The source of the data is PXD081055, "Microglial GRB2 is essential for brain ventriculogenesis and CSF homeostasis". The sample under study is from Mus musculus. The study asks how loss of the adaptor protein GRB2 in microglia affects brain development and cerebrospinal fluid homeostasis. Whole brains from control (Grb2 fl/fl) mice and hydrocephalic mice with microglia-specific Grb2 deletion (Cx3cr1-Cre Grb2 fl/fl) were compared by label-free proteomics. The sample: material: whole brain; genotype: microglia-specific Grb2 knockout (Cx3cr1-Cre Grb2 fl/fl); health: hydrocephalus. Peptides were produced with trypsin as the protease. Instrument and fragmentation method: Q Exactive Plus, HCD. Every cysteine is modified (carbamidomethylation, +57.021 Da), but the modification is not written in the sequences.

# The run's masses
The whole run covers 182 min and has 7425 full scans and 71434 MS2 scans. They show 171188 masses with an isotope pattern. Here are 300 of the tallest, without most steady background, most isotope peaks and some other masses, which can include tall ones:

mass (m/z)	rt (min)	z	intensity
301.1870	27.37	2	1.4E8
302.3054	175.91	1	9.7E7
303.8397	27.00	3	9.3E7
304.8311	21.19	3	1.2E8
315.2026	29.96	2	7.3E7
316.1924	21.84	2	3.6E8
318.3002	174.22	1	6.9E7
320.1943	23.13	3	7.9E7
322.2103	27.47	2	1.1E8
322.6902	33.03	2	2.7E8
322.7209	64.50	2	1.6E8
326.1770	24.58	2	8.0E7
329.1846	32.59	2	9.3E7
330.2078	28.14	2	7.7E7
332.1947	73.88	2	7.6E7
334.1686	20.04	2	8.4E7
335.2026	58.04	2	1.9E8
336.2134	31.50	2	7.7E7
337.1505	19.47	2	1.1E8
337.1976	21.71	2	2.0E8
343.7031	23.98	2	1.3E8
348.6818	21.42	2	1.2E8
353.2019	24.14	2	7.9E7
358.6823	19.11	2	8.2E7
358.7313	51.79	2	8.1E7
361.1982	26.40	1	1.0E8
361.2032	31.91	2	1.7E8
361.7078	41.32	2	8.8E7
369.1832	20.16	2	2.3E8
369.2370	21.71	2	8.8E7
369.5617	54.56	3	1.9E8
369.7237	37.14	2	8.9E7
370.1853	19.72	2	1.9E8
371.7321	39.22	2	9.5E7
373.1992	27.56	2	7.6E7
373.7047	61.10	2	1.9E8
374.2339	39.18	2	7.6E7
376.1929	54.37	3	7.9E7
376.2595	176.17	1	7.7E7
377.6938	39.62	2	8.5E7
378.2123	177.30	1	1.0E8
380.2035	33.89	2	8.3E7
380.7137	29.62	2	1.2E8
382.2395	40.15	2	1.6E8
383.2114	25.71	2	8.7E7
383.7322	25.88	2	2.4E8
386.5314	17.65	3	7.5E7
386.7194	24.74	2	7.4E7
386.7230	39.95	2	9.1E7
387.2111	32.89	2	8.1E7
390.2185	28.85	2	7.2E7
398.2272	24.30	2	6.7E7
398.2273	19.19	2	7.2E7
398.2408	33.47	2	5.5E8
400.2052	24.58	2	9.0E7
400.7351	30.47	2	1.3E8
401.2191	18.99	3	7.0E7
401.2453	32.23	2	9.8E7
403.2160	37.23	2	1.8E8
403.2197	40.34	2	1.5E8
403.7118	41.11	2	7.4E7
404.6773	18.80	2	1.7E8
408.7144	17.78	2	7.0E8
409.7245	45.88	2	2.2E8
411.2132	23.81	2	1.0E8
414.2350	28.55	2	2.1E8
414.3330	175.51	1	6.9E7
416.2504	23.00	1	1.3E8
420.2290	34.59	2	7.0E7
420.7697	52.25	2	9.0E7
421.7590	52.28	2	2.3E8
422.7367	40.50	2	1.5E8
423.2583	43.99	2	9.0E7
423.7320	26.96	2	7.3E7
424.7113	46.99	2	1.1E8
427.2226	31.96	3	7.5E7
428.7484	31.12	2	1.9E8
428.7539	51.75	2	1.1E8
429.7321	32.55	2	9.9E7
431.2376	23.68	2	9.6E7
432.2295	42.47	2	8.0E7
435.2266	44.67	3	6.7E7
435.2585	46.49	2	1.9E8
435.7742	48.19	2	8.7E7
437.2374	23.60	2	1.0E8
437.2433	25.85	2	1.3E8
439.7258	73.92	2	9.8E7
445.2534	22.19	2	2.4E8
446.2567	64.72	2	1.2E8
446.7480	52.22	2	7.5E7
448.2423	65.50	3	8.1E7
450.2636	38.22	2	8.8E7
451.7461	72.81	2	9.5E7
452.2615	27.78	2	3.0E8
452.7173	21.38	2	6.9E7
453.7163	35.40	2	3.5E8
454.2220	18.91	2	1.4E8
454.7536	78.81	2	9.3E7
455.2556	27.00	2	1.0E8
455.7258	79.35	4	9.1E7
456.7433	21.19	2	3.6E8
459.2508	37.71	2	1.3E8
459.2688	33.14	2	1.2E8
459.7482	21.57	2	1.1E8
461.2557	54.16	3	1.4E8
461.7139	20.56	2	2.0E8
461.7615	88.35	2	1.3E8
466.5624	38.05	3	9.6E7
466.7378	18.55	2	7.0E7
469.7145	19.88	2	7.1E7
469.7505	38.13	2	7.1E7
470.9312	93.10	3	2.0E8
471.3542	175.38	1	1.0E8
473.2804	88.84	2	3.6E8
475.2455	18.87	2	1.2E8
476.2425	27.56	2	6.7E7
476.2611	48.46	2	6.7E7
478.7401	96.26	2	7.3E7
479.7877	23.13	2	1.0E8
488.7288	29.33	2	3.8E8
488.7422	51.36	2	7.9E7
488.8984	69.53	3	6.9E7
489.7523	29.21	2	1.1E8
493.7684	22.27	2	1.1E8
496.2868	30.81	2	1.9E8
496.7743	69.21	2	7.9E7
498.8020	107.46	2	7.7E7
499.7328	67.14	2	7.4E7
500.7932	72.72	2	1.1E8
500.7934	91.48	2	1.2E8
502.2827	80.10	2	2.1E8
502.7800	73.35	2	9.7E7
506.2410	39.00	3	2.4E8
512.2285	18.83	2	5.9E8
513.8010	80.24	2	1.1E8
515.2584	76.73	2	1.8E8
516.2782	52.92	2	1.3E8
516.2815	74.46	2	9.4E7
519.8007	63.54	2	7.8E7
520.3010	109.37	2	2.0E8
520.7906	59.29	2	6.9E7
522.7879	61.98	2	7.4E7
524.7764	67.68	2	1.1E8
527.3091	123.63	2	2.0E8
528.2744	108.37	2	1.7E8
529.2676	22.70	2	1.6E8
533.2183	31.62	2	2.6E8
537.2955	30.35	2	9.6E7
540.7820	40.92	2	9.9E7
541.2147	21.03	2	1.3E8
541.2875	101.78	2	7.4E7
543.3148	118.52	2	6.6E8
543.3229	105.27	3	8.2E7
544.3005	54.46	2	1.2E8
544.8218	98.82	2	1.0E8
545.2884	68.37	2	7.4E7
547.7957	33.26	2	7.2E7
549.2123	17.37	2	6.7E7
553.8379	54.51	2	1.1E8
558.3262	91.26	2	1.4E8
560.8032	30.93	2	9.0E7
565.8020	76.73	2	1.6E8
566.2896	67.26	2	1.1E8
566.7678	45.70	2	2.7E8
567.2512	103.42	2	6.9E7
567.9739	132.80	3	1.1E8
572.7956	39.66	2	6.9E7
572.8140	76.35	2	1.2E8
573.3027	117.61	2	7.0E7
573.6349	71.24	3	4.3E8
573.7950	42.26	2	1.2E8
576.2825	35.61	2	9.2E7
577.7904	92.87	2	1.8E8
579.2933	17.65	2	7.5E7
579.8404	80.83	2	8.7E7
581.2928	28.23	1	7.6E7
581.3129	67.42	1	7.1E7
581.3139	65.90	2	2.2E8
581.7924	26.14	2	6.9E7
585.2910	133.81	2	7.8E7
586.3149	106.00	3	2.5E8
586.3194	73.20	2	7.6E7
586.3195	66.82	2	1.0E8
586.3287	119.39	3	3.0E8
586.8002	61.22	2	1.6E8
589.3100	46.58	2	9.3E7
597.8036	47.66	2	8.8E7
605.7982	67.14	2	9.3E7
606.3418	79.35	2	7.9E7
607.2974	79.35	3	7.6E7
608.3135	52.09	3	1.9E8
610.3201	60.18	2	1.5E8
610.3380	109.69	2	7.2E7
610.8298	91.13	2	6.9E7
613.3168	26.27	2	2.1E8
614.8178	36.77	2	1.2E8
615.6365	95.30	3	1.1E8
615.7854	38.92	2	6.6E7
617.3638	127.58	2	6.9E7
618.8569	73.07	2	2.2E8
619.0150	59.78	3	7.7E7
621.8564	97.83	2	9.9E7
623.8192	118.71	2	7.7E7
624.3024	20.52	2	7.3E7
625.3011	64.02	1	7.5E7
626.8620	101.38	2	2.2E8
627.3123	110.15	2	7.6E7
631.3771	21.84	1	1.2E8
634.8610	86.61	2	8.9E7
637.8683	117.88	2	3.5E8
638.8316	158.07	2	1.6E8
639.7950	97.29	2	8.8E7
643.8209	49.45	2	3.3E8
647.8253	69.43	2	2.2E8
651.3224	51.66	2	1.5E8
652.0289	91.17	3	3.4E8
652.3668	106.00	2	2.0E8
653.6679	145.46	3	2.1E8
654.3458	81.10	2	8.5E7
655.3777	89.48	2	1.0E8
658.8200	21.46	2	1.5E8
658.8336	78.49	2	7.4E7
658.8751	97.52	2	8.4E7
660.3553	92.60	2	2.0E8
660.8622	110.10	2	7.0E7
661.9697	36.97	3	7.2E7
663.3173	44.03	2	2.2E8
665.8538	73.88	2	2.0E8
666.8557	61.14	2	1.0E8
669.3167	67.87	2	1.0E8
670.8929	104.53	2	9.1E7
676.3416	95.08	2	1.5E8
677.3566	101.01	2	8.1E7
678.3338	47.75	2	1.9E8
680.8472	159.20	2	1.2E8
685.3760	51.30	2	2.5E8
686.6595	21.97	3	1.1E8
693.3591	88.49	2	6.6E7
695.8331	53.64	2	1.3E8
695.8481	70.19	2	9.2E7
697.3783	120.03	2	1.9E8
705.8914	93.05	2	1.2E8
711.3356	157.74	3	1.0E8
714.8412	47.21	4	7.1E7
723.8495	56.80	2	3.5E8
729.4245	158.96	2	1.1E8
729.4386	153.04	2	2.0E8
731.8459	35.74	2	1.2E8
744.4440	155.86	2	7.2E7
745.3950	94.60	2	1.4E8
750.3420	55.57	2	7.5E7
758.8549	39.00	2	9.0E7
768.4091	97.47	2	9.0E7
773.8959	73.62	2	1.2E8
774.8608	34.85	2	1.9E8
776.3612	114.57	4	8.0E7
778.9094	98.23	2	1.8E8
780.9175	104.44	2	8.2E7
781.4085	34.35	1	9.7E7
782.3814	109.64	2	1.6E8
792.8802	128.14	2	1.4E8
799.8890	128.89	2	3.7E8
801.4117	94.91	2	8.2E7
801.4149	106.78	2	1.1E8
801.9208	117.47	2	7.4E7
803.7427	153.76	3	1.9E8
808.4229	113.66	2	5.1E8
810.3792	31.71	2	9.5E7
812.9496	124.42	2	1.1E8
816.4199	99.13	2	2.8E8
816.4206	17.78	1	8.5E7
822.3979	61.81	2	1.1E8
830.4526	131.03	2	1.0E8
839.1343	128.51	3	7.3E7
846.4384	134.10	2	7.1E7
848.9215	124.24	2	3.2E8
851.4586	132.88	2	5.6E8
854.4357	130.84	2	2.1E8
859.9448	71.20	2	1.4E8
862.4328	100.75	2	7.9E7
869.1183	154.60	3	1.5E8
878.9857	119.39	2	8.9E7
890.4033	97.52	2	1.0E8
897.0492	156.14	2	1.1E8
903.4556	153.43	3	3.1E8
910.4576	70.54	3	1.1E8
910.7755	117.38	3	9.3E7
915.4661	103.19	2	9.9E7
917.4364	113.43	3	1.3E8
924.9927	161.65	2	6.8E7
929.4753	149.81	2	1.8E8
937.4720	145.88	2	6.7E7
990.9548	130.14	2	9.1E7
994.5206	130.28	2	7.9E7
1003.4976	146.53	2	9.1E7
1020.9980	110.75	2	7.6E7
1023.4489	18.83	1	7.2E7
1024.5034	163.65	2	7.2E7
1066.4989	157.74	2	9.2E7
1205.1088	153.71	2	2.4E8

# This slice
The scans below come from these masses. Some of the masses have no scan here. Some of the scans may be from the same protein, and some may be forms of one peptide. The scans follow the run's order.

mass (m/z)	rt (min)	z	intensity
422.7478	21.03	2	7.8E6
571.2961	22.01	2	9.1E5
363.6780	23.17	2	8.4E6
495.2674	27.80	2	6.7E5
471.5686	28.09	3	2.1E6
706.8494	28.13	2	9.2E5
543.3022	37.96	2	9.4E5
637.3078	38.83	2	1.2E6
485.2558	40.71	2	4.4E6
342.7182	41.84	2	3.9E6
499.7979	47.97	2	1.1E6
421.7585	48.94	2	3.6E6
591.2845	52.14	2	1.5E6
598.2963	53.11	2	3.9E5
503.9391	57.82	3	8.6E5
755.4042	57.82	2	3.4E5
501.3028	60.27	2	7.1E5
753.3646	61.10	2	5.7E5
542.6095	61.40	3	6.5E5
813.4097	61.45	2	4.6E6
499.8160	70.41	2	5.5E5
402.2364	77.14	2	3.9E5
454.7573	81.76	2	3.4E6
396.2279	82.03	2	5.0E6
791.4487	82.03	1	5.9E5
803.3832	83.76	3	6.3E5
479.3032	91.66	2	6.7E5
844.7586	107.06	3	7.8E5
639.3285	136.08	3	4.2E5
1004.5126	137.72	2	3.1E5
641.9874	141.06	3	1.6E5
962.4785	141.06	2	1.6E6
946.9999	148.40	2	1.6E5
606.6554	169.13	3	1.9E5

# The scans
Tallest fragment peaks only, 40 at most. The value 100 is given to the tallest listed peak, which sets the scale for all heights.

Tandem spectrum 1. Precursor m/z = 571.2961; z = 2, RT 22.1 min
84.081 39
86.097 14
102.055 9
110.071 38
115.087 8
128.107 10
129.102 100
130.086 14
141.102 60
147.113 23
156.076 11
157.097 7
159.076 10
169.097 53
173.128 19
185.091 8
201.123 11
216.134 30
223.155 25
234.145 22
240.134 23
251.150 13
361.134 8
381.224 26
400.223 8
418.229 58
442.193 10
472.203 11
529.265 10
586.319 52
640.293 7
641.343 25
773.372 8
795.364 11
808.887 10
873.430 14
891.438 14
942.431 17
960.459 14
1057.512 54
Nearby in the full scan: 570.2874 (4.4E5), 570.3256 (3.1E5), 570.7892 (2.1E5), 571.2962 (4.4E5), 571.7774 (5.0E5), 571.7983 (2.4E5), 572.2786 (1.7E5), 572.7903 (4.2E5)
Matched peaks: 84.081 -> Imm-K-NH3 | 86.097 -> Imm-L/I | 102.055 -> Imm-E | 110.071 -> Imm-H | 129.102 -> y1-H2O | 130.086 -> y1-NH3 | 147.113 -> y1 | 216.134 -> y2-H2O | 223.155 -> a2 | 234.145 -> y2 | 251.150 -> b2 | 795.364 -> b7 | 873.430 -> y8-H2O | 891.438 -> y8
Suggested sequence: HIEESQALSK (prob. 0.90)
Protein: Alpha-fetoprotein (Afp, P02772)

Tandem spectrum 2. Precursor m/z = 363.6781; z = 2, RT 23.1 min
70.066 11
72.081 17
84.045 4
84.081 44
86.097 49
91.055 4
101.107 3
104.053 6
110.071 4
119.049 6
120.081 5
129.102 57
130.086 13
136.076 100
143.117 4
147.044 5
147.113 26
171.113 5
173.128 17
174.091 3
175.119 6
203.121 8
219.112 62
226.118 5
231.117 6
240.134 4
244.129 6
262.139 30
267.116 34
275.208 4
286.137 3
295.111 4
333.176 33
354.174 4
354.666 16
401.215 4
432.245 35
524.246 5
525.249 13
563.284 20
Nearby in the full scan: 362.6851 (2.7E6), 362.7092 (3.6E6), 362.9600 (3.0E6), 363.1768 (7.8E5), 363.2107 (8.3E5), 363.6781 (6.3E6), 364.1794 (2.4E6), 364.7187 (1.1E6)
Matched peaks: -
Suggested sequence: unassigned

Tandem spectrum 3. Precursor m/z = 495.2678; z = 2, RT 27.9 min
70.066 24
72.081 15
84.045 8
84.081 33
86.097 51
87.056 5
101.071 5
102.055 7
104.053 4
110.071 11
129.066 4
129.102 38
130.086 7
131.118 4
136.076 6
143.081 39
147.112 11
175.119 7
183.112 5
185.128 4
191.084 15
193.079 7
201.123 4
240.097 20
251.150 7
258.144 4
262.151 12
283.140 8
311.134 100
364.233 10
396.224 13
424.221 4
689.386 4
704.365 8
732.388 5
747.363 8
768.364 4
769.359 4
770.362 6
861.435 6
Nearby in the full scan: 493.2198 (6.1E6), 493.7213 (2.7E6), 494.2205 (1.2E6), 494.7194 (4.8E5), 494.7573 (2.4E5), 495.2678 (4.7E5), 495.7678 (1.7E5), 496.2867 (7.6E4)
Matched peaks: 84.045 -> Imm-E-H2O | 84.081 -> Imm-K-NH3 | 86.097 -> Imm-L/I | 102.055 -> Imm-E | 175.119 -> y1 | 258.144 -> b2 | 262.151 -> y2 | 732.388 -> y6 | 861.435 -> y7
Suggested sequence: KEELLDSR (prob. 0.99)
Protein: Leucine-rich repeat and fibronectin type-III domain-containing protein 2 (Lrfn2, Q80TG9)

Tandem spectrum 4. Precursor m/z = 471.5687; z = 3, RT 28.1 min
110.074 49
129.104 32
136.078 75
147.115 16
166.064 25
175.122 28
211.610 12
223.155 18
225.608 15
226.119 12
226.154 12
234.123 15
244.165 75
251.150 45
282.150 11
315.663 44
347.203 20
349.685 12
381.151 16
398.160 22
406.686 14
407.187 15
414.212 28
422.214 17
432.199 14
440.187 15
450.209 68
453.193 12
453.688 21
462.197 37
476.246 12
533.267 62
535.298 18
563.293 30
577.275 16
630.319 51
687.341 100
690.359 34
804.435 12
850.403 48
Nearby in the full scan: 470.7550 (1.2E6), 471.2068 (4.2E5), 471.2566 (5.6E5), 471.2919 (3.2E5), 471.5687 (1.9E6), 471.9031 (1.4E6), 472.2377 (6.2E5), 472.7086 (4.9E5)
Matched peaks: 136.078 -> Imm-Y | 175.122 -> y1 | 223.155 -> internal HL-CO | 225.608 -> b4++ | 226.119 -> b2 | 251.150 -> internal HL | 282.150 -> b5++ | 315.663 -> y6++ | 347.203 -> y3 | 414.212 -> internal HLY | 422.214 -> a4 | 432.199 -> b4-H2O | 450.209 -> b4 | 476.246 -> y4 | 533.267 -> y5 | 535.298 -> a5 | 563.293 -> b5 | 630.319 -> y6 | 687.341 -> y7 | 850.403 -> y8
Suggested sequence: PQSHLYGPGETAR (prob. 0.90)
Protein: Neural cell adhesion molecule L1 (L1cam, P11627)

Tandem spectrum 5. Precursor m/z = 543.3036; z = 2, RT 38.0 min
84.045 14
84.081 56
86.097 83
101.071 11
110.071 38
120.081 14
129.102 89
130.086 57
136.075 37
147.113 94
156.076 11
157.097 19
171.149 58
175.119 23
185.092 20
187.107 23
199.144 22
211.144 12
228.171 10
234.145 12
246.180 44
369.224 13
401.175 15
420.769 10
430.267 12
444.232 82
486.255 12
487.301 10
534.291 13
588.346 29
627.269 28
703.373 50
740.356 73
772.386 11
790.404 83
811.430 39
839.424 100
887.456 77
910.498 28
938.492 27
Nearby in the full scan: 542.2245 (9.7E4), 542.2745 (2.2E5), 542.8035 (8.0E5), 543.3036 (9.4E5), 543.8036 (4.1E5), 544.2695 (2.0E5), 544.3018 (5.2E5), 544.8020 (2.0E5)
Matched peaks: 84.045 -> Imm-Q-NH3 | 86.097 -> Imm-L/I | 101.071 -> Imm-Q | 171.149 -> a2 | 175.119 -> y1 | 199.144 -> b2 | 444.232 -> y8++ | 487.301 -> y4 | 534.291 -> prec-H2O++ | 588.346 -> y5 | 703.373 -> y6 | 790.404 -> y7 | 887.456 -> y8
Suggested sequence: VVPSDTLQAR (prob. 0.95)
Protein: Metabotropic glutamate receptor 1 (Grm1, P97772)

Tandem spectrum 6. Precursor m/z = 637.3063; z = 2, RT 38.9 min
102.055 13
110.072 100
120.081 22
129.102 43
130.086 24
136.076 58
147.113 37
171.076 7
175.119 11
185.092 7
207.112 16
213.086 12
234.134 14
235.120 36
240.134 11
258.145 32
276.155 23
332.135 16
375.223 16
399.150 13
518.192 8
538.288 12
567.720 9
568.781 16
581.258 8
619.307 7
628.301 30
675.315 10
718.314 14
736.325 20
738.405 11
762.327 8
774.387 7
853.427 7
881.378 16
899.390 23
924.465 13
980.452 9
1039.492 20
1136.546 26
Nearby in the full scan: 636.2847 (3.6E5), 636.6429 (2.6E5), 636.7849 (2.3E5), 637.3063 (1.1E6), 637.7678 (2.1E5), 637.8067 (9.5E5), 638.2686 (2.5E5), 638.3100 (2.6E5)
Matched peaks: 102.055 -> Imm-E | 110.072 -> Imm-H | 129.102 -> y1-H2O | 130.086 -> y1-NH3 | 136.076 -> Imm-Y | 147.113 -> y1 | 185.092 -> internal PD-CO | 213.086 -> internal PD | 235.120 -> b2 | 258.145 -> y2-H2O | 276.155 -> y2 | 332.135 -> b3-H2O | 375.223 -> y3 | 399.150 -> internal PDAD | 538.288 -> y4 | 568.781 -> y10++ | 628.301 -> prec-H2O++ | 718.314 -> b7-H2O | 736.325 -> b7 | 738.405 -> y6 | 853.427 -> y7 | 881.378 -> b8-H2O | 899.390 -> b8 | 924.465 -> y8 | 980.452 -> b9-H2O | 1039.492 -> y9 | 1136.546 -> y10
Suggested sequence: HPDADSLYVEK (prob. 0.99)
Protein: Tyrosine--tRNA ligase, cytoplasmic (Yars1, Q91WQ3)

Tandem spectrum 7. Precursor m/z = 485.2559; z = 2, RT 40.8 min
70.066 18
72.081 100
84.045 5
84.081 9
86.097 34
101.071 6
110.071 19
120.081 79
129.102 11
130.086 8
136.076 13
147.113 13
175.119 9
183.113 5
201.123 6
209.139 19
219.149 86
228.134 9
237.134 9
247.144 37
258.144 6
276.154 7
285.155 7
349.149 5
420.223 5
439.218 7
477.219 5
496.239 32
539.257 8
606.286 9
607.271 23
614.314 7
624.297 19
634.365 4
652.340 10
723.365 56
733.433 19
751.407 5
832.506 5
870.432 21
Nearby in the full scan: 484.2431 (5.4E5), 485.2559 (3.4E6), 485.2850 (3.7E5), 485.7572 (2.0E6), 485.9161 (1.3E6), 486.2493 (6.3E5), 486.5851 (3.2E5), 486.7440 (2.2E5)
Matched peaks: 72.081 -> Imm-V | 84.045 -> Imm-E-H2O | 84.081 -> Imm-K-NH3 | 101.071 -> Imm-Q | 120.081 -> Imm-F | 129.102 -> y1-H2O | 130.086 -> y1-NH3 | 136.076 -> Imm-Y | 147.113 -> y1 | 219.149 -> a2 | 228.134 -> internal VQ | 247.144 -> b2 | 258.144 -> y2-H2O | 276.154 -> y2 | 285.155 -> internal VQG | 349.149 -> internal QGY | 439.218 -> y3 | 496.239 -> y4 | 606.286 -> y5-H2O | 607.271 -> y5-NH3 | 624.297 -> y5 | 723.365 -> y6 | 870.432 -> y7
Suggested sequence: VFVQGYEK (prob. 0.99)
Protein: Tyrosine--tRNA ligase, cytoplasmic (Yars1, Q91WQ3)

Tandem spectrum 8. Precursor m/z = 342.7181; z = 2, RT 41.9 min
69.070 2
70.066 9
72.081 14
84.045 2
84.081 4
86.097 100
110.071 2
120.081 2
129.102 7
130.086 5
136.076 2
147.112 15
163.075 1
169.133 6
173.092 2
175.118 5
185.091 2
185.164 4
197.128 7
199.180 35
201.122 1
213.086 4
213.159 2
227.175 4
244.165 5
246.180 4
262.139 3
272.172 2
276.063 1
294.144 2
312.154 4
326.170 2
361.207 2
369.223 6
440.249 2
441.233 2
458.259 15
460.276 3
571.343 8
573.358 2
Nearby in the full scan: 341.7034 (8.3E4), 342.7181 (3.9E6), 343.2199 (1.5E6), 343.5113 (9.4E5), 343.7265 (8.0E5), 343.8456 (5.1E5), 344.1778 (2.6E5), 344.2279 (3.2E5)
Matched peaks: -
Suggested sequence: no confident match

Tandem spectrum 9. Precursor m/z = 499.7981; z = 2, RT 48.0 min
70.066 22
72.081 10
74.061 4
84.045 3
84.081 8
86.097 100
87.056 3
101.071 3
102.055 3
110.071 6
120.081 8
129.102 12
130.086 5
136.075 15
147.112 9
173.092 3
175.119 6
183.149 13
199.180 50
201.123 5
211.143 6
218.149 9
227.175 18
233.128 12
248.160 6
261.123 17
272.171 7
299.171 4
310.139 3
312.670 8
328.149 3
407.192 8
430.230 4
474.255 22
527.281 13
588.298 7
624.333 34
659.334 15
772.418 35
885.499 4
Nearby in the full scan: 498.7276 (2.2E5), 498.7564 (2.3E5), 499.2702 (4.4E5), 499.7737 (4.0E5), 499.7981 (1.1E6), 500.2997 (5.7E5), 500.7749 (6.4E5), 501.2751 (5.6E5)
Matched peaks: 70.066 -> Imm-P | 74.061 -> Imm-T | 84.045 -> Imm-E-H2O | 84.081 -> Imm-K-NH3 | 86.097 -> Imm-L/I | 87.056 -> Imm-N | 102.055 -> Imm-E | 129.102 -> y1-H2O | 130.086 -> y1-NH3 | 147.112 -> y1 | 199.180 -> a2 | 227.175 -> b2 | 248.160 -> y2 | 299.171 -> internal IAN | 310.139 -> internal PET-H2O | 328.149 -> internal PET | 474.255 -> y4 | 588.298 -> y5 | 659.334 -> y6 | 772.418 -> y7 | 885.499 -> y8
Suggested sequence: IIIANPETK (prob. 0.99)
Protein: Disco interacting protein 2 homolog C (Dip2c, E9PWR4)

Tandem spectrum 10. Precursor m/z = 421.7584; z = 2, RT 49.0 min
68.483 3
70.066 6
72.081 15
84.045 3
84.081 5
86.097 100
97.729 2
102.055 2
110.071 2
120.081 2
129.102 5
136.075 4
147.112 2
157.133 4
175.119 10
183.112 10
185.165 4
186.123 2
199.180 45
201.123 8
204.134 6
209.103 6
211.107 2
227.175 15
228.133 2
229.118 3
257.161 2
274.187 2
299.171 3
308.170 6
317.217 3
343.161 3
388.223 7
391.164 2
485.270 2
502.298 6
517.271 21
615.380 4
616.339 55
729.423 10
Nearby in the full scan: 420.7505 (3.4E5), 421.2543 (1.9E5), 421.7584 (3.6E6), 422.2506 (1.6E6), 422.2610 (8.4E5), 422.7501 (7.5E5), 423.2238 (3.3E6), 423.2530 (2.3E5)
Matched peaks: 72.081 -> Imm-V | 84.045 -> Imm-E-H2O | 86.097 -> Imm-L/I | 102.055 -> Imm-E | 175.119 -> y1 | 199.180 -> a2 | 201.123 -> internal VE-CO | 211.107 -> internal VE-H2O | 227.175 -> b2 | 229.118 -> internal VE | 257.161 -> y2-NH3 | 274.187 -> y2 | 343.161 -> internal VEN | 517.271 -> y4 | 616.339 -> y5 | 729.423 -> y6
Suggested sequence: LLVENVR (prob. 0.99)
Protein: CAP-Gly domain-containing linker protein 2 (Clip2, Q9Z0H8)

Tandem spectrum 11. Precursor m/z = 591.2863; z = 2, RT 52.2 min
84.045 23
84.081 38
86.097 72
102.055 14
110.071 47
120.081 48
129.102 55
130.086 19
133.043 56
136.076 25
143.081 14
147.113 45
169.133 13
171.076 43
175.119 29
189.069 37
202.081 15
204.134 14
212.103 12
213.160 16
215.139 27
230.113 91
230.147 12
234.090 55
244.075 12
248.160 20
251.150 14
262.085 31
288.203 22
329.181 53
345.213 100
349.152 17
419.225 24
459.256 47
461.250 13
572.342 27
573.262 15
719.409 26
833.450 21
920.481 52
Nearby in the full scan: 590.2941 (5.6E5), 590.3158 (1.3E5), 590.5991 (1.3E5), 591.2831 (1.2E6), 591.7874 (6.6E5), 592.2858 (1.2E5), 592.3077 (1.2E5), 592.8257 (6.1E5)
Matched peaks: 84.081 -> Imm-K-NH3 | 86.097 -> Imm-L/I | 120.081 -> Imm-F | 129.102 -> y1-H2O | 130.086 -> y1-NH3 | 133.043 -> a1 | 147.113 -> y1 | 202.081 -> internal SN | 212.103 -> internal NP | 230.147 -> y2-H2O | 234.090 -> a2 | 244.075 -> b2-H2O | 248.160 -> y2 | 262.085 -> b2 | 345.213 -> y3 | 349.152 -> internal SNF | 459.256 -> y4 | 572.342 -> y5 | 719.409 -> y6 | 833.450 -> y7 | 920.481 -> y8
Suggested sequence: CTSNFLNPTK (prob. 0.99)
Protein: Sortilin (Sort1, Q6PHU5)

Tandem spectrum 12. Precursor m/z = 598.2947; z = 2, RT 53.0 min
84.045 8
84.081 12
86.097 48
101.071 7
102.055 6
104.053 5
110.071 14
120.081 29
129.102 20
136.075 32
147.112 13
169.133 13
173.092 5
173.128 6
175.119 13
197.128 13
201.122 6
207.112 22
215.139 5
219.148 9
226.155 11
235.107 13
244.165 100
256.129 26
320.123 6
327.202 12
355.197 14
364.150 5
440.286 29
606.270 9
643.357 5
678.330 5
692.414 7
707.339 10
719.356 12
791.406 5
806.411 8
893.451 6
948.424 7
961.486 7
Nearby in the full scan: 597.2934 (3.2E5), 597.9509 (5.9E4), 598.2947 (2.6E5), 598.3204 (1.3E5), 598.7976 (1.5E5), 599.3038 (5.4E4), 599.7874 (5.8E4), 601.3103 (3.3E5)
Matched peaks: 84.045 -> Imm-E-H2O | 84.081 -> Imm-K-NH3 | 86.097 -> Imm-L/I | 102.055 -> Imm-E | 129.102 -> y1-H2O | 136.075 -> Imm-Y | 147.112 -> y1 | 207.112 -> a2 | 235.107 -> b2 | 364.150 -> b3 | 606.270 -> y5 | 719.356 -> y6 | 961.486 -> y8
Suggested sequence: AYEILSNEEK (prob. 0.90)

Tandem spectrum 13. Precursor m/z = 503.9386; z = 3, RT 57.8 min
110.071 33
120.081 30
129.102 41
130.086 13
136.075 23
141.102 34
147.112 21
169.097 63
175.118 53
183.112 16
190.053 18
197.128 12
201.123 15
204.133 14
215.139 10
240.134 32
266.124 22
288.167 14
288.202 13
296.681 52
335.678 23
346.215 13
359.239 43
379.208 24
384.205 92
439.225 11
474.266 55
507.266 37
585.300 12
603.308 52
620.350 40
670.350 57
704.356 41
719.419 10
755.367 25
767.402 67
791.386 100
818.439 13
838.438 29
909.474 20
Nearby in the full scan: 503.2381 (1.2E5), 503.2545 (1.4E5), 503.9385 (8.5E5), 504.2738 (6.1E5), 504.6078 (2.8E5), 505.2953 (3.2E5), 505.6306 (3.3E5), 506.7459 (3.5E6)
Matched peaks: 110.071 -> Imm-H | 175.118 -> y1 | 288.202 -> y2 | 359.239 -> y3 | 379.208 -> b3 | 474.266 -> y4 | 507.266 -> b4 | 585.300 -> y5-H2O | 603.308 -> y5 | 620.350 -> b5 | 704.356 -> y6 | 719.419 -> b6 | 791.386 -> y7
Suggested sequence: LQHQLVSTEDALR (prob. 0.99)
Protein: CAP-Gly domain-containing linker protein 2 (Clip2, Q9Z0H8)

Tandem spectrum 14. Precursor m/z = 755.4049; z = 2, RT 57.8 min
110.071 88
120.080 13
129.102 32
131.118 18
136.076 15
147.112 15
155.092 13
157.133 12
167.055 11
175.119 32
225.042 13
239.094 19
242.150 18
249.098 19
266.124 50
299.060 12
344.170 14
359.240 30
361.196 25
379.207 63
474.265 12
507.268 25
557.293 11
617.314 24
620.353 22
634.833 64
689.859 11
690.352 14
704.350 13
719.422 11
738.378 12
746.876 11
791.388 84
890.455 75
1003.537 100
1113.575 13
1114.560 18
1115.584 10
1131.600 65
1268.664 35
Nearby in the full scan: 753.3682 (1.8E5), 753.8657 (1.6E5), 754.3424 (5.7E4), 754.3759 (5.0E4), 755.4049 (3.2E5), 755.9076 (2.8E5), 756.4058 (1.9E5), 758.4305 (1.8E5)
The same neutral mass as scan 13, at another charge and at about the same time. The peaks in common include scan 13's b4, b5, b6, y1, y3, y4, y6 and y7.
Matched peaks: 110.071 -> Imm-H | 175.119 -> y1 | 242.150 -> b2 | 266.124 -> internal QH | 344.170 -> y6-NH3++ | 359.240 -> y3 | 361.196 -> b3-H2O | 379.207 -> b3 | 474.265 -> y4 | 507.268 -> b4 | 557.293 -> y10-H2O++ | 620.353 -> b5 | 634.833 -> y11++ | 689.859 -> y12-H2O++ | 690.352 -> y12-NH3++ | 704.350 -> y6 | 719.422 -> b6 | 791.388 -> y7 | 890.455 -> y8 | 1003.537 -> y9 | 1113.575 -> y10-H2O | 1114.560 -> y10-NH3 | 1131.600 -> y10 | 1268.664 -> y11
Suggested sequence: LQHQLVSTEDALR (prob. 0.99)
Protein: CAP-Gly domain-containing linker protein 2 (Clip2, Q9Z0H8)

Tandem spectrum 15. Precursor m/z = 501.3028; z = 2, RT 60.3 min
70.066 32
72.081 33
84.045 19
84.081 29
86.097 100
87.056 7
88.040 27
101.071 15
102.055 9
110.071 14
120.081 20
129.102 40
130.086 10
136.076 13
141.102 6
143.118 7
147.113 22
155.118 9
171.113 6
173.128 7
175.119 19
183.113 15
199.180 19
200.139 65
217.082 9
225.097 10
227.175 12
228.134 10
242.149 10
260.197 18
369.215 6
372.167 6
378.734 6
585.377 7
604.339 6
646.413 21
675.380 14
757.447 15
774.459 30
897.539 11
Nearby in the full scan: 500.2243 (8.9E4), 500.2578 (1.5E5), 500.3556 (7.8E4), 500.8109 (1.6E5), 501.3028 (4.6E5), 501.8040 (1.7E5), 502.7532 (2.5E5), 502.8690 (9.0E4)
Matched peaks: 84.045 -> Imm-Q-NH3 | 84.081 -> Imm-K-NH3 | 86.097 -> Imm-L/I | 87.056 -> a1 | 101.071 -> Imm-Q | 129.102 -> y1-H2O | 130.086 -> y1-NH3 | 147.113 -> y1 | 199.180 -> internal II-CO | 200.139 -> a2 | 227.175 -> internal II | 228.134 -> b2 | 242.149 -> internal LQ | 260.197 -> y2 | 378.734 -> y7-H2O++ | 646.413 -> y6 | 757.447 -> y7-NH3
Suggested sequence: NLQATTIIK (prob. 0.99)
Protein: Alpha-fetoprotein (Afp, P02772)

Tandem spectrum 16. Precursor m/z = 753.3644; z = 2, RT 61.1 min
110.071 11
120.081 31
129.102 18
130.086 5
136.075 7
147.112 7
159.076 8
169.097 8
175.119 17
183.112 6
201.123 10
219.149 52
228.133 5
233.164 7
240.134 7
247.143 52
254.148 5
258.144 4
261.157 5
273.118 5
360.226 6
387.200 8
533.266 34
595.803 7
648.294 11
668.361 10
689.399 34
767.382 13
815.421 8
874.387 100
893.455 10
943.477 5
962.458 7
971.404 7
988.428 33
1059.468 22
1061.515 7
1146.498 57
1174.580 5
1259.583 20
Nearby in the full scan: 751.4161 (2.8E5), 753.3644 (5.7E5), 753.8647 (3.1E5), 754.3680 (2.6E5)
Matched peaks: 120.081 -> Imm-F | 159.076 -> internal SA | 175.119 -> y1 | 183.112 -> internal IS-H2O | 201.123 -> internal IS | 219.149 -> a2 | 233.164 -> internal FI-CO | 247.143 -> b2 | 261.157 -> internal FI | 273.118 -> internal SAN | 360.226 -> b3 | 533.266 -> y5 | 648.294 -> y6 | 874.387 -> y8 | 971.404 -> y9-NH3 | 988.428 -> y9 | 1059.468 -> y10 | 1146.498 -> y11 | 1259.583 -> y12
Suggested sequence: VFISANPEDTGAER (prob. 0.99)
Protein: NACHT and WD repeat domain-containing protein 2 (Nwd2, Q6P5U7)

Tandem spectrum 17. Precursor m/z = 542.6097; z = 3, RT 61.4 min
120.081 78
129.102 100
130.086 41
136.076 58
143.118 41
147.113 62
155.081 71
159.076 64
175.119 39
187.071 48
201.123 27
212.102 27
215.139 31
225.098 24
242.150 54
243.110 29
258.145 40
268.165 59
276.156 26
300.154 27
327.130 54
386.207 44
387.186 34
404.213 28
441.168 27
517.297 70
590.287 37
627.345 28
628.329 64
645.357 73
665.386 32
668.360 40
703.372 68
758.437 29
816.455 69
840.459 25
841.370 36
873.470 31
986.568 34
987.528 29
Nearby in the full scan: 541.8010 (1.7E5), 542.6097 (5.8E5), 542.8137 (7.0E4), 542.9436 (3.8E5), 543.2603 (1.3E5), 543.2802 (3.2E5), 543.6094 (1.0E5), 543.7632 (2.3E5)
Matched peaks: 129.102 -> y1-H2O | 130.086 -> y1-NH3 | 147.113 -> y1 | 159.076 -> a2 | 187.071 -> b2 | 212.102 -> internal NP | 242.150 -> internal IQ | 243.110 -> internal QN | 258.145 -> y2-H2O | 276.156 -> y2 | 300.154 -> b3 | 327.130 -> internal PND | 386.207 -> y3-H2O | 387.186 -> y3-NH3 | 404.213 -> y3 | 517.297 -> y4 | 627.345 -> y5-H2O | 628.329 -> y5-NH3 | 645.357 -> y5 | 758.437 -> y6 | 873.470 -> y7
Suggested sequence: DAIQNPNDIQLQEK (prob. 0.99)
Protein: CYFIP-related Rac1 interactor A (Cyria, Q8BHZ0)

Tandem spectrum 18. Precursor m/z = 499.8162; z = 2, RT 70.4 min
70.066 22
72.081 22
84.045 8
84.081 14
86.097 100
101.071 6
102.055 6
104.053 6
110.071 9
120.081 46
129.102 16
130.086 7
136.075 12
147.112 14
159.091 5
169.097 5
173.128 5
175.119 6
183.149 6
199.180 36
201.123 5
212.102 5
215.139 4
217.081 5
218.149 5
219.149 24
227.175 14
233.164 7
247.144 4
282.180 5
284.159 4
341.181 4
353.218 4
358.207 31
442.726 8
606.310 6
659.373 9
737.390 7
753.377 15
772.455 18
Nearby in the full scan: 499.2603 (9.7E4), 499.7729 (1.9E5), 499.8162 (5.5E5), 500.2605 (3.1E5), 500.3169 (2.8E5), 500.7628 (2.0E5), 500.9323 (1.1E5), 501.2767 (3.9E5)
Matched peaks: 70.066 -> Imm-P | 84.081 -> Imm-K-NH3 | 86.097 -> Imm-L/I | 129.102 -> y1-H2O | 130.086 -> y1-NH3 | 147.112 -> y1 | 173.128 -> internal LS-CO | 199.180 -> a2 | 201.123 -> internal LS | 212.102 -> internal PN | 215.139 -> internal TL | 227.175 -> b2 | 341.181 -> y3-NH3 | 358.207 -> y3 | 659.373 -> y6 | 772.455 -> y7
Suggested sequence: IILSTLPNK (prob. 0.98)
Protein: NACHT and WD repeat domain-containing protein 2 (Nwd2, Q6P5U7)

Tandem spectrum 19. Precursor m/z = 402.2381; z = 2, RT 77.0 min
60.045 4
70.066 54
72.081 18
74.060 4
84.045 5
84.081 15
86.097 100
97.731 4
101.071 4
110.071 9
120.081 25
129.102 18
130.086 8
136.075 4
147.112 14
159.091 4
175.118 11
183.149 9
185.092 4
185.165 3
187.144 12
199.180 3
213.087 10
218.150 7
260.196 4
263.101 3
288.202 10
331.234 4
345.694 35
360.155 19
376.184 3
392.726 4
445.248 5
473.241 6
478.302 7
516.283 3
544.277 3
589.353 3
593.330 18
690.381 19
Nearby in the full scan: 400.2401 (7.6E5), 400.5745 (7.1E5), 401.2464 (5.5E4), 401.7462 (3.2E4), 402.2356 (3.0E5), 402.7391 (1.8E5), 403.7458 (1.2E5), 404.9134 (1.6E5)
Matched peaks: 70.066 -> Imm-P | 84.081 -> Imm-K-NH3 | 86.097 -> Imm-L/I | 120.081 -> Imm-F | 129.102 -> y1-H2O | 130.086 -> y1-NH3 | 147.112 -> y1 | 183.149 -> a2 | 185.092 -> internal PD-CO | 213.087 -> internal PD | 218.150 -> y2 | 263.101 -> internal DF | 331.234 -> y3 | 345.694 -> y6++ | 360.155 -> internal PDF | 376.184 -> internal DFI | 445.248 -> a4 | 473.241 -> b4 | 478.302 -> y4 | 544.277 -> internal PDFIA | 593.330 -> y5 | 690.381 -> y6
Suggested sequence: LPDFIAK (prob. 0.99)
Protein: Sortilin (Sort1, Q6PHU5)

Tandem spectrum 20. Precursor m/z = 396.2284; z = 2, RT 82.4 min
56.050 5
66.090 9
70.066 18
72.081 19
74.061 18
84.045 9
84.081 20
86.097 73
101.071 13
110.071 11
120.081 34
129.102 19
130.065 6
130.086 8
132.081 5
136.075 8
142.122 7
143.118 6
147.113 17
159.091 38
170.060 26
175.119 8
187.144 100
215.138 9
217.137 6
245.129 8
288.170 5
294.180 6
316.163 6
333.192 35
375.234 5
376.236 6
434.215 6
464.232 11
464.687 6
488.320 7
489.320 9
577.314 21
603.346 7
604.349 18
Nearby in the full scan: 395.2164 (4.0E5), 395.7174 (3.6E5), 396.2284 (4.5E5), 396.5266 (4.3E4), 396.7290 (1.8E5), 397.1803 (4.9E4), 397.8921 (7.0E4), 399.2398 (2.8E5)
Matched peaks: 74.061 -> a1 | 86.097 -> Imm-L/I | 175.119 -> y1 | 187.144 -> a2 | 215.138 -> b2 | 245.129 -> y2-NH3 | 316.163 -> y3-NH3 | 333.192 -> y3 | 464.232 -> y4 | 577.314 -> y5
Suggested sequence: TLLMASR (prob. 0.90)
Protein: Cgn protein (Cgn, Q32NZ7)

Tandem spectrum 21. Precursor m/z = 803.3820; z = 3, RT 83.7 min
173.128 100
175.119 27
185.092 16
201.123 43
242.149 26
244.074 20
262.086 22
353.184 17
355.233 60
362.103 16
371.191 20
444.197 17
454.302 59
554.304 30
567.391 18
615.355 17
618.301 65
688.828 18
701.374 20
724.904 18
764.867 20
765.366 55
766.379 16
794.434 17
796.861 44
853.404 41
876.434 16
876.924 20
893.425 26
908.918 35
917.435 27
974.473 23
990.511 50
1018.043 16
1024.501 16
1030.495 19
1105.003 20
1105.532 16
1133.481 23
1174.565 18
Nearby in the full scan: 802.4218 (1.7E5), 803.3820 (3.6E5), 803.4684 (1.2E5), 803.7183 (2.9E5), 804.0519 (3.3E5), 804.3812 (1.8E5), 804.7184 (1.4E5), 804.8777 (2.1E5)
Matched peaks: 173.128 -> a2 | 175.119 -> y1 | 201.123 -> b2 | 242.149 -> internal LQ | 244.074 -> internal CT-H2O | 262.086 -> internal CT | 355.233 -> internal LQI | 444.197 -> b4-H2O | 554.304 -> y5-CH4SO | 618.301 -> y5 | 688.828 -> y12++ | 701.374 -> y6-CH4SO | 764.867 -> y14-CH4SO++ | 765.366 -> y6 | 796.861 -> y14++ | 853.404 -> y15++ | 893.425 -> y7 | 908.918 -> y16-NH3++ | 917.435 -> y16++ | 1024.501 -> y18++ | 1030.495 -> y8 | 1174.565 -> y10
Suggested sequence: SICTLQITDTTGSHQFPAM[Oxidation]QR (prob. 0.99)
Protein: GTP-binding protein Di-Ras2 (Diras2, Q5PR73)

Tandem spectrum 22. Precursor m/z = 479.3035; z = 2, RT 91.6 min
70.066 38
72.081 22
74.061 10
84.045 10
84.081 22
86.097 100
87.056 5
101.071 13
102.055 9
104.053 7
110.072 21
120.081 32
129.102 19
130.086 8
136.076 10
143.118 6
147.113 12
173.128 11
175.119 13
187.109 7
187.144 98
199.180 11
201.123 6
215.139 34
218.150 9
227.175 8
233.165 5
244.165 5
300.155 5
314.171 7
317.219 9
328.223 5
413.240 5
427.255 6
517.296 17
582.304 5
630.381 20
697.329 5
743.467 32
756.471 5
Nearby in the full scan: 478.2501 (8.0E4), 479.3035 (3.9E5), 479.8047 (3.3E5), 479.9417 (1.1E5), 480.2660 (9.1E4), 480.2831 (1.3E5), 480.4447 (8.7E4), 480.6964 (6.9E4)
Matched peaks: 72.081 -> Imm-V | 74.061 -> a1 | 84.045 -> Imm-E-H2O | 84.081 -> Imm-K-NH3 | 86.097 -> Imm-L/I | 102.055 -> Imm-E | 129.102 -> y1-H2O | 130.086 -> y1-NH3 | 147.113 -> y1 | 187.144 -> a2 | 199.180 -> internal LL-CO | 201.123 -> y2-NH3 | 215.139 -> b2 | 218.150 -> y2 | 227.175 -> internal LL | 300.155 -> internal AEV | 314.171 -> internal LAE | 317.219 -> y3 | 328.223 -> b3 | 413.240 -> internal LAEV | 427.255 -> internal LLAE | 517.296 -> y5 | 630.381 -> y6 | 743.467 -> y7
Suggested sequence: TLLLAEVAK (prob. 0.99)
Protein: NACHT and WD repeat domain-containing protein 2 (Nwd2, Q6P5U7)

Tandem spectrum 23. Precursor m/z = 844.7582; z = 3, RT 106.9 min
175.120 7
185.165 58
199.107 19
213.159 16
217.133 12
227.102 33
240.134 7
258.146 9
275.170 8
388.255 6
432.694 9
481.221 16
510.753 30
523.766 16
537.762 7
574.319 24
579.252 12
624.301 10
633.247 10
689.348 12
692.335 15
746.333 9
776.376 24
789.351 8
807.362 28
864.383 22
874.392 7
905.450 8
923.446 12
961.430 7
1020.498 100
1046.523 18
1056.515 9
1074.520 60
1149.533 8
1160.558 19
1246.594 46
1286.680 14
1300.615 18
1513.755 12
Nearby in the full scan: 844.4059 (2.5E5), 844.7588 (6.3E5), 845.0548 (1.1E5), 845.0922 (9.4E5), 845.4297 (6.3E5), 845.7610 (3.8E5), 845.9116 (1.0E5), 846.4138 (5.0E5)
Matched peaks: 185.165 -> a2 | 199.107 -> internal PE-CO | 213.159 -> b2 | 227.102 -> internal PE | 258.146 -> y2-NH3 | 275.170 -> y2 | 388.255 -> y3 | 510.753 -> y9++ | 574.319 -> y5 | 579.252 -> internal PSQEH | 633.247 -> internal PFSN[Deamidated]GE | 689.348 -> y6 | 692.335 -> internal PSQEHL | 776.376 -> y7 | 923.446 -> y8 | 1020.498 -> y9 | 1149.533 -> y10 | 1160.558 -> y21++ | 1246.594 -> y11 | 1286.680 -> b12 | 1513.755 -> y14
Suggested sequence: VIPSQEHLDGPLPEPFSN[Deamidated]GEIQK (prob. 0.99)
Protein: Na(+)/H(+) exchange regulatory cofactor NHE-RF1 (Nherf1, P70441)

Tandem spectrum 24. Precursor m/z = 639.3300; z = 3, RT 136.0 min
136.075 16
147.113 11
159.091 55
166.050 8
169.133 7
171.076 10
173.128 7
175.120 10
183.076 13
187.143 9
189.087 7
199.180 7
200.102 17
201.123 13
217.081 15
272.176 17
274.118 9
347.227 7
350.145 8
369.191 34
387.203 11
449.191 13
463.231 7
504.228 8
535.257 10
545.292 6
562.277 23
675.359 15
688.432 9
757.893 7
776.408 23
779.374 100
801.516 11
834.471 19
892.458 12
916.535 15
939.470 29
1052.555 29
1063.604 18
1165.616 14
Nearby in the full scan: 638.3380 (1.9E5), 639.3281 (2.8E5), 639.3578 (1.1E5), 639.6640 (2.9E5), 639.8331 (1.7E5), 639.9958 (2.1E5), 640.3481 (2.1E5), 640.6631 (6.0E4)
Matched peaks: 136.075 -> Imm-Y | 175.120 -> y1 | 183.076 -> b2-NH3 | 200.102 -> b2 | 350.145 -> internal PDH | 449.191 -> y3 | 463.231 -> internal PDHL | 562.277 -> y4 | 675.359 -> y5 | 757.893 -> y12++ | 776.408 -> y6 | 939.470 -> y7 | 1052.555 -> y8
Suggested sequence: AQTTPDHLLYTLLNCR (prob. 0.99)
Protein: Disco interacting protein 2 homolog C (Dip2c, E9PWR4)

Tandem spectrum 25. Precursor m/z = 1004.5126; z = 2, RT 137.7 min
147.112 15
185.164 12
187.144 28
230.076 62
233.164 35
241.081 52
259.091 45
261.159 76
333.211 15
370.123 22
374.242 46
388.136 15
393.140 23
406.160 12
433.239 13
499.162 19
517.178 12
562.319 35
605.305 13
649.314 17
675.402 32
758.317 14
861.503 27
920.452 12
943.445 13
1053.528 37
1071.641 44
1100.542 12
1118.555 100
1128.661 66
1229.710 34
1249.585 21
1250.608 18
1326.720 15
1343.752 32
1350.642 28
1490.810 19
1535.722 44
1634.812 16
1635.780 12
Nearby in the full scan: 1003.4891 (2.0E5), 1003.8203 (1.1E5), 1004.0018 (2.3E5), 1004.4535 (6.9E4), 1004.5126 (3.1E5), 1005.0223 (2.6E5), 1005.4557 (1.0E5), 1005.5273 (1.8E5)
Matched peaks: 147.112 -> y1 | 233.164 -> a2 | 261.159 -> b2 | 374.242 -> b3 | 605.305 -> y5 | 920.452 -> y8 | 1100.542 -> y10-H2O | 1118.555 -> y10 | 1249.585 -> y11 | 1350.642 -> y12 | 1535.722 -> y14
Suggested sequence: FLLVGQTMPTSLDEDLTK (prob. 0.90)
Protein: Ubiquitin carboxyl-terminal hydrolase 24 (Usp24, B1AY13)

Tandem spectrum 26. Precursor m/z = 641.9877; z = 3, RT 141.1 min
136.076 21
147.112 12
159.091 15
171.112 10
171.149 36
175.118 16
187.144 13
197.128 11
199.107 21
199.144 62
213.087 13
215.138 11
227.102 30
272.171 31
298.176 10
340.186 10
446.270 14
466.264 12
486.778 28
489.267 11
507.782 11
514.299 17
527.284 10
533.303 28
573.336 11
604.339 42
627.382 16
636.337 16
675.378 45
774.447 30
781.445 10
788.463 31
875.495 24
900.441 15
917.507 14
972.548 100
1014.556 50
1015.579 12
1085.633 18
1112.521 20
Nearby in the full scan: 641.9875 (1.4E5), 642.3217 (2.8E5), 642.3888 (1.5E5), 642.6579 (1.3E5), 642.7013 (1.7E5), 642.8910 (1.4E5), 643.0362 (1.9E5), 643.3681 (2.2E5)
Matched peaks: 136.076 -> Imm-Y | 147.112 -> y1 | 159.091 -> Imm-W | 171.112 -> b2 | 489.267 -> y4 | 527.284 -> b5 | 636.337 -> y5 | 900.441 -> y7 | 1112.521 -> y9
Suggested sequence: VADQLWVPDTYFLNDK (prob. 0.90)
Protein: Gamma-aminobutyric acid receptor subunit beta-2 (Gabrb2, P63137) (or a close relative)
Probable second peptide in the scan: LTTPATLTLPEIAASGLTR (3+, m/z 642.70): 175.118 -> y1 | 215.138 -> b2 | 446.270 -> y4 | 533.303 -> y5 | 604.339 -> y6 | 675.378 -> y7 | 788.463 -> y8 | 917.507 -> y9 | 1014.556 -> y10

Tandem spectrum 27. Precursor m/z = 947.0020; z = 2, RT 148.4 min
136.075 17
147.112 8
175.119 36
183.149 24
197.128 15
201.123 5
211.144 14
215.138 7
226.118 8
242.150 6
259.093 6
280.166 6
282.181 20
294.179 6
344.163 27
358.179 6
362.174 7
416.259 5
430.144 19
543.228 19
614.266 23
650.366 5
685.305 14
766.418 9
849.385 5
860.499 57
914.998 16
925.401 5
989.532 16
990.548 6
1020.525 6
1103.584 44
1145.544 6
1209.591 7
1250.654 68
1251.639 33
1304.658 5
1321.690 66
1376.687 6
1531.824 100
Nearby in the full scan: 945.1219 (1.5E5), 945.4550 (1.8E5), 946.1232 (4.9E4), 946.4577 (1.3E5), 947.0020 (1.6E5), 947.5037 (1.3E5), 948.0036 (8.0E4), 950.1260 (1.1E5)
Matched peaks: 175.119 -> y1 | 183.149 -> internal PI-CO | 197.128 -> b2-H2O | 201.123 -> internal LS | 211.144 -> internal PI | 215.138 -> b2 | 242.150 -> internal LQ | 282.181 -> internal PIA | 344.163 -> b3-H2O | 358.179 -> internal M[Oxidation]PI | 362.174 -> b3 | 416.259 -> y3 | 650.366 -> y5 | 766.418 -> y13++ | 860.499 -> y7 | 914.998 -> prec-CH4SO++ | 989.532 -> y8 | 1103.584 -> y9 | 1250.654 -> y10 | 1304.658 -> y11-NH3 | 1321.690 -> y11 | 1531.824 -> y13
Suggested sequence: ITM[Oxidation]PIAFNEPLSFLQR (prob. 0.99)
Protein: Oxysterol-binding protein-related protein 2 (Osbpl2, Q8BX94)

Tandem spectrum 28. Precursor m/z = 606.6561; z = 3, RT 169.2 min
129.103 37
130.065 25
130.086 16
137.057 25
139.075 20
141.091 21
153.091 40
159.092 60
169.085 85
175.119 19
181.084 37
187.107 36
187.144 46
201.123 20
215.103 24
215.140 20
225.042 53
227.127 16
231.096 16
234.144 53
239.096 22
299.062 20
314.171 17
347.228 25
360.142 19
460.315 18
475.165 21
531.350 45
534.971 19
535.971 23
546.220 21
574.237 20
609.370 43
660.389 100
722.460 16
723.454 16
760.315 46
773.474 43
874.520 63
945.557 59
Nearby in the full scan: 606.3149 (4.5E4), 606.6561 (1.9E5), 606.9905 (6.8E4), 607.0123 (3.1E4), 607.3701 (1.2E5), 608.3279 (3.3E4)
Matched peaks: 129.103 -> y1-H2O | 130.086 -> y1-NH3 | 159.092 -> Imm-W | 187.107 -> a2 | 187.144 -> internal TI-CO | 201.123 -> internal LS | 215.103 -> b2 | 215.140 -> internal TI | 231.096 -> internal TE | 234.144 -> y2 | 314.171 -> internal IEA | 347.228 -> y3 | 360.142 -> internal TEE | 460.315 -> y4 | 475.165 -> internal DTEE | 531.350 -> y5 | 546.220 -> internal TEEW | 574.237 -> b5 | 660.389 -> y6 | 760.315 -> b6 | 773.474 -> y7 | 874.520 -> y8 | 945.557 -> y9
Suggested sequence: VDTEEWIATIEALLSK (prob. 0.99)
Protein: Ubiquitin carboxyl-terminal hydrolase 24 (Usp24, B1AY13)

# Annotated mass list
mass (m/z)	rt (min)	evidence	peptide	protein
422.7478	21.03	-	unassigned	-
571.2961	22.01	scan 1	HIEESQALSK	Afp
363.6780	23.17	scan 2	unassigned	-
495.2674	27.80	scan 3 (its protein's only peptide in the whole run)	KEELLDSR	Lrfn2 (rests on one peptide)
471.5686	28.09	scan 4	PQSHLYGPGETAR	L1cam
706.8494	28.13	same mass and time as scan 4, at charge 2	PQSHLYGPGETAR	L1cam
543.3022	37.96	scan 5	VVPSDTLQAR	Grm1
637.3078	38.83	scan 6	HPDADSLYVEK	Yars1
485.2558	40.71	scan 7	VFVQGYEK	Yars1
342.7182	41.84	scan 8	unassigned	-
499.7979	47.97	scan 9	IIIANPETK	Dip2c
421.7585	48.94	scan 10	LLVENVR	Clip2
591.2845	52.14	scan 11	CTSNFLNPTK	Sort1
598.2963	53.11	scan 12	AYEILSNEEK	-
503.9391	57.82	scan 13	LQHQLVSTEDALR	Clip2
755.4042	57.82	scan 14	LQHQLVSTEDALR	Clip2
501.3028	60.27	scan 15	NLQATTIIK	Afp
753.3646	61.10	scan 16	VFISANPEDTGAER	Nwd2
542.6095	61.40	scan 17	DAIQNPNDIQLQEK	Cyria
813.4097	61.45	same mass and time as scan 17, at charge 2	DAIQNPNDIQLQEK	Cyria
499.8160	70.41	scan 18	IILSTLPNK	Nwd2
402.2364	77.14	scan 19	LPDFIAK	Sort1
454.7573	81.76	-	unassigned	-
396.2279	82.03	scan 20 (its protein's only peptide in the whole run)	TLLMASR	Cgn (rests on one peptide)
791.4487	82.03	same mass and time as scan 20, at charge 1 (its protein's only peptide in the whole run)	TLLMASR	Cgn (rests on one peptide)
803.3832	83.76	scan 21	SICTLQITDTTGSHQFPAM[Oxidation]QR	Diras2
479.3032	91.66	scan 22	TLLLAEVAK	Nwd2
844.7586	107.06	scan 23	VIPSQEHLDGPLPEPFSN[Deamidated]GEIQK	Nherf1
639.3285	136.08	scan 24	AQTTPDHLLYTLLNCR	Dip2c
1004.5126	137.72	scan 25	FLLVGQTMPTSLDEDLTK	Usp24
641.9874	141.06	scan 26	VADQLWVPDTYFLNDK	Gabrb2 (or a close relative)
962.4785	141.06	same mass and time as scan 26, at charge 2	VADQLWVPDTYFLNDK	Gabrb2 (or a close relative)
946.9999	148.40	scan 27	ITM[Oxidation]PIAFNEPLSFLQR	Osbpl2
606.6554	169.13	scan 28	VDTEEWIATIEALLSK	Usp24

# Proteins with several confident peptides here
- Scans 1 and 15: 2 peptides of Alpha-fetoprotein (Afp, P02772). These scans cover residues 230-238 and 400-409 of its 605 residues.
- Scans 6 and 7: 2 peptides of Tyrosine--tRNA ligase, cytoplasmic (Yars1, Q91WQ3). These scans cover residues 381-391 and 467-474 of its 528 residues.
- Scans 9 and 24: 2 peptides of Disco interacting protein 2 homolog C (Dip2c, E9PWR4). These scans cover residues 981-996 and 1356-1364 of its 1557 residues.
- Scans 10, 13 and 14: 2 peptides of CAP-Gly domain-containing linker protein 2 (Clip2, Q9Z0H8). These scans cover residues 420-426 and 987-999 of its 1047 residues.
- Scans 11 and 19: 2 peptides of Sortilin (Sort1, Q6PHU5). These scans cover residues 87-93 and 738-747 of its 825 residues.
- Scans 16, 18 and 22: 3 peptides of NACHT and WD repeat domain-containing protein 2 (Nwd2, Q6P5U7). These scans cover residues 43-56, 423-431 and 541-549 of its 1742 residues.
- Scans 25 and 28: 2 peptides of Ubiquitin carboxyl-terminal hydrolase 24 (Usp24, B1AY13). These scans cover residues 1242-1259 and 2183-2198 of its 2617 residues.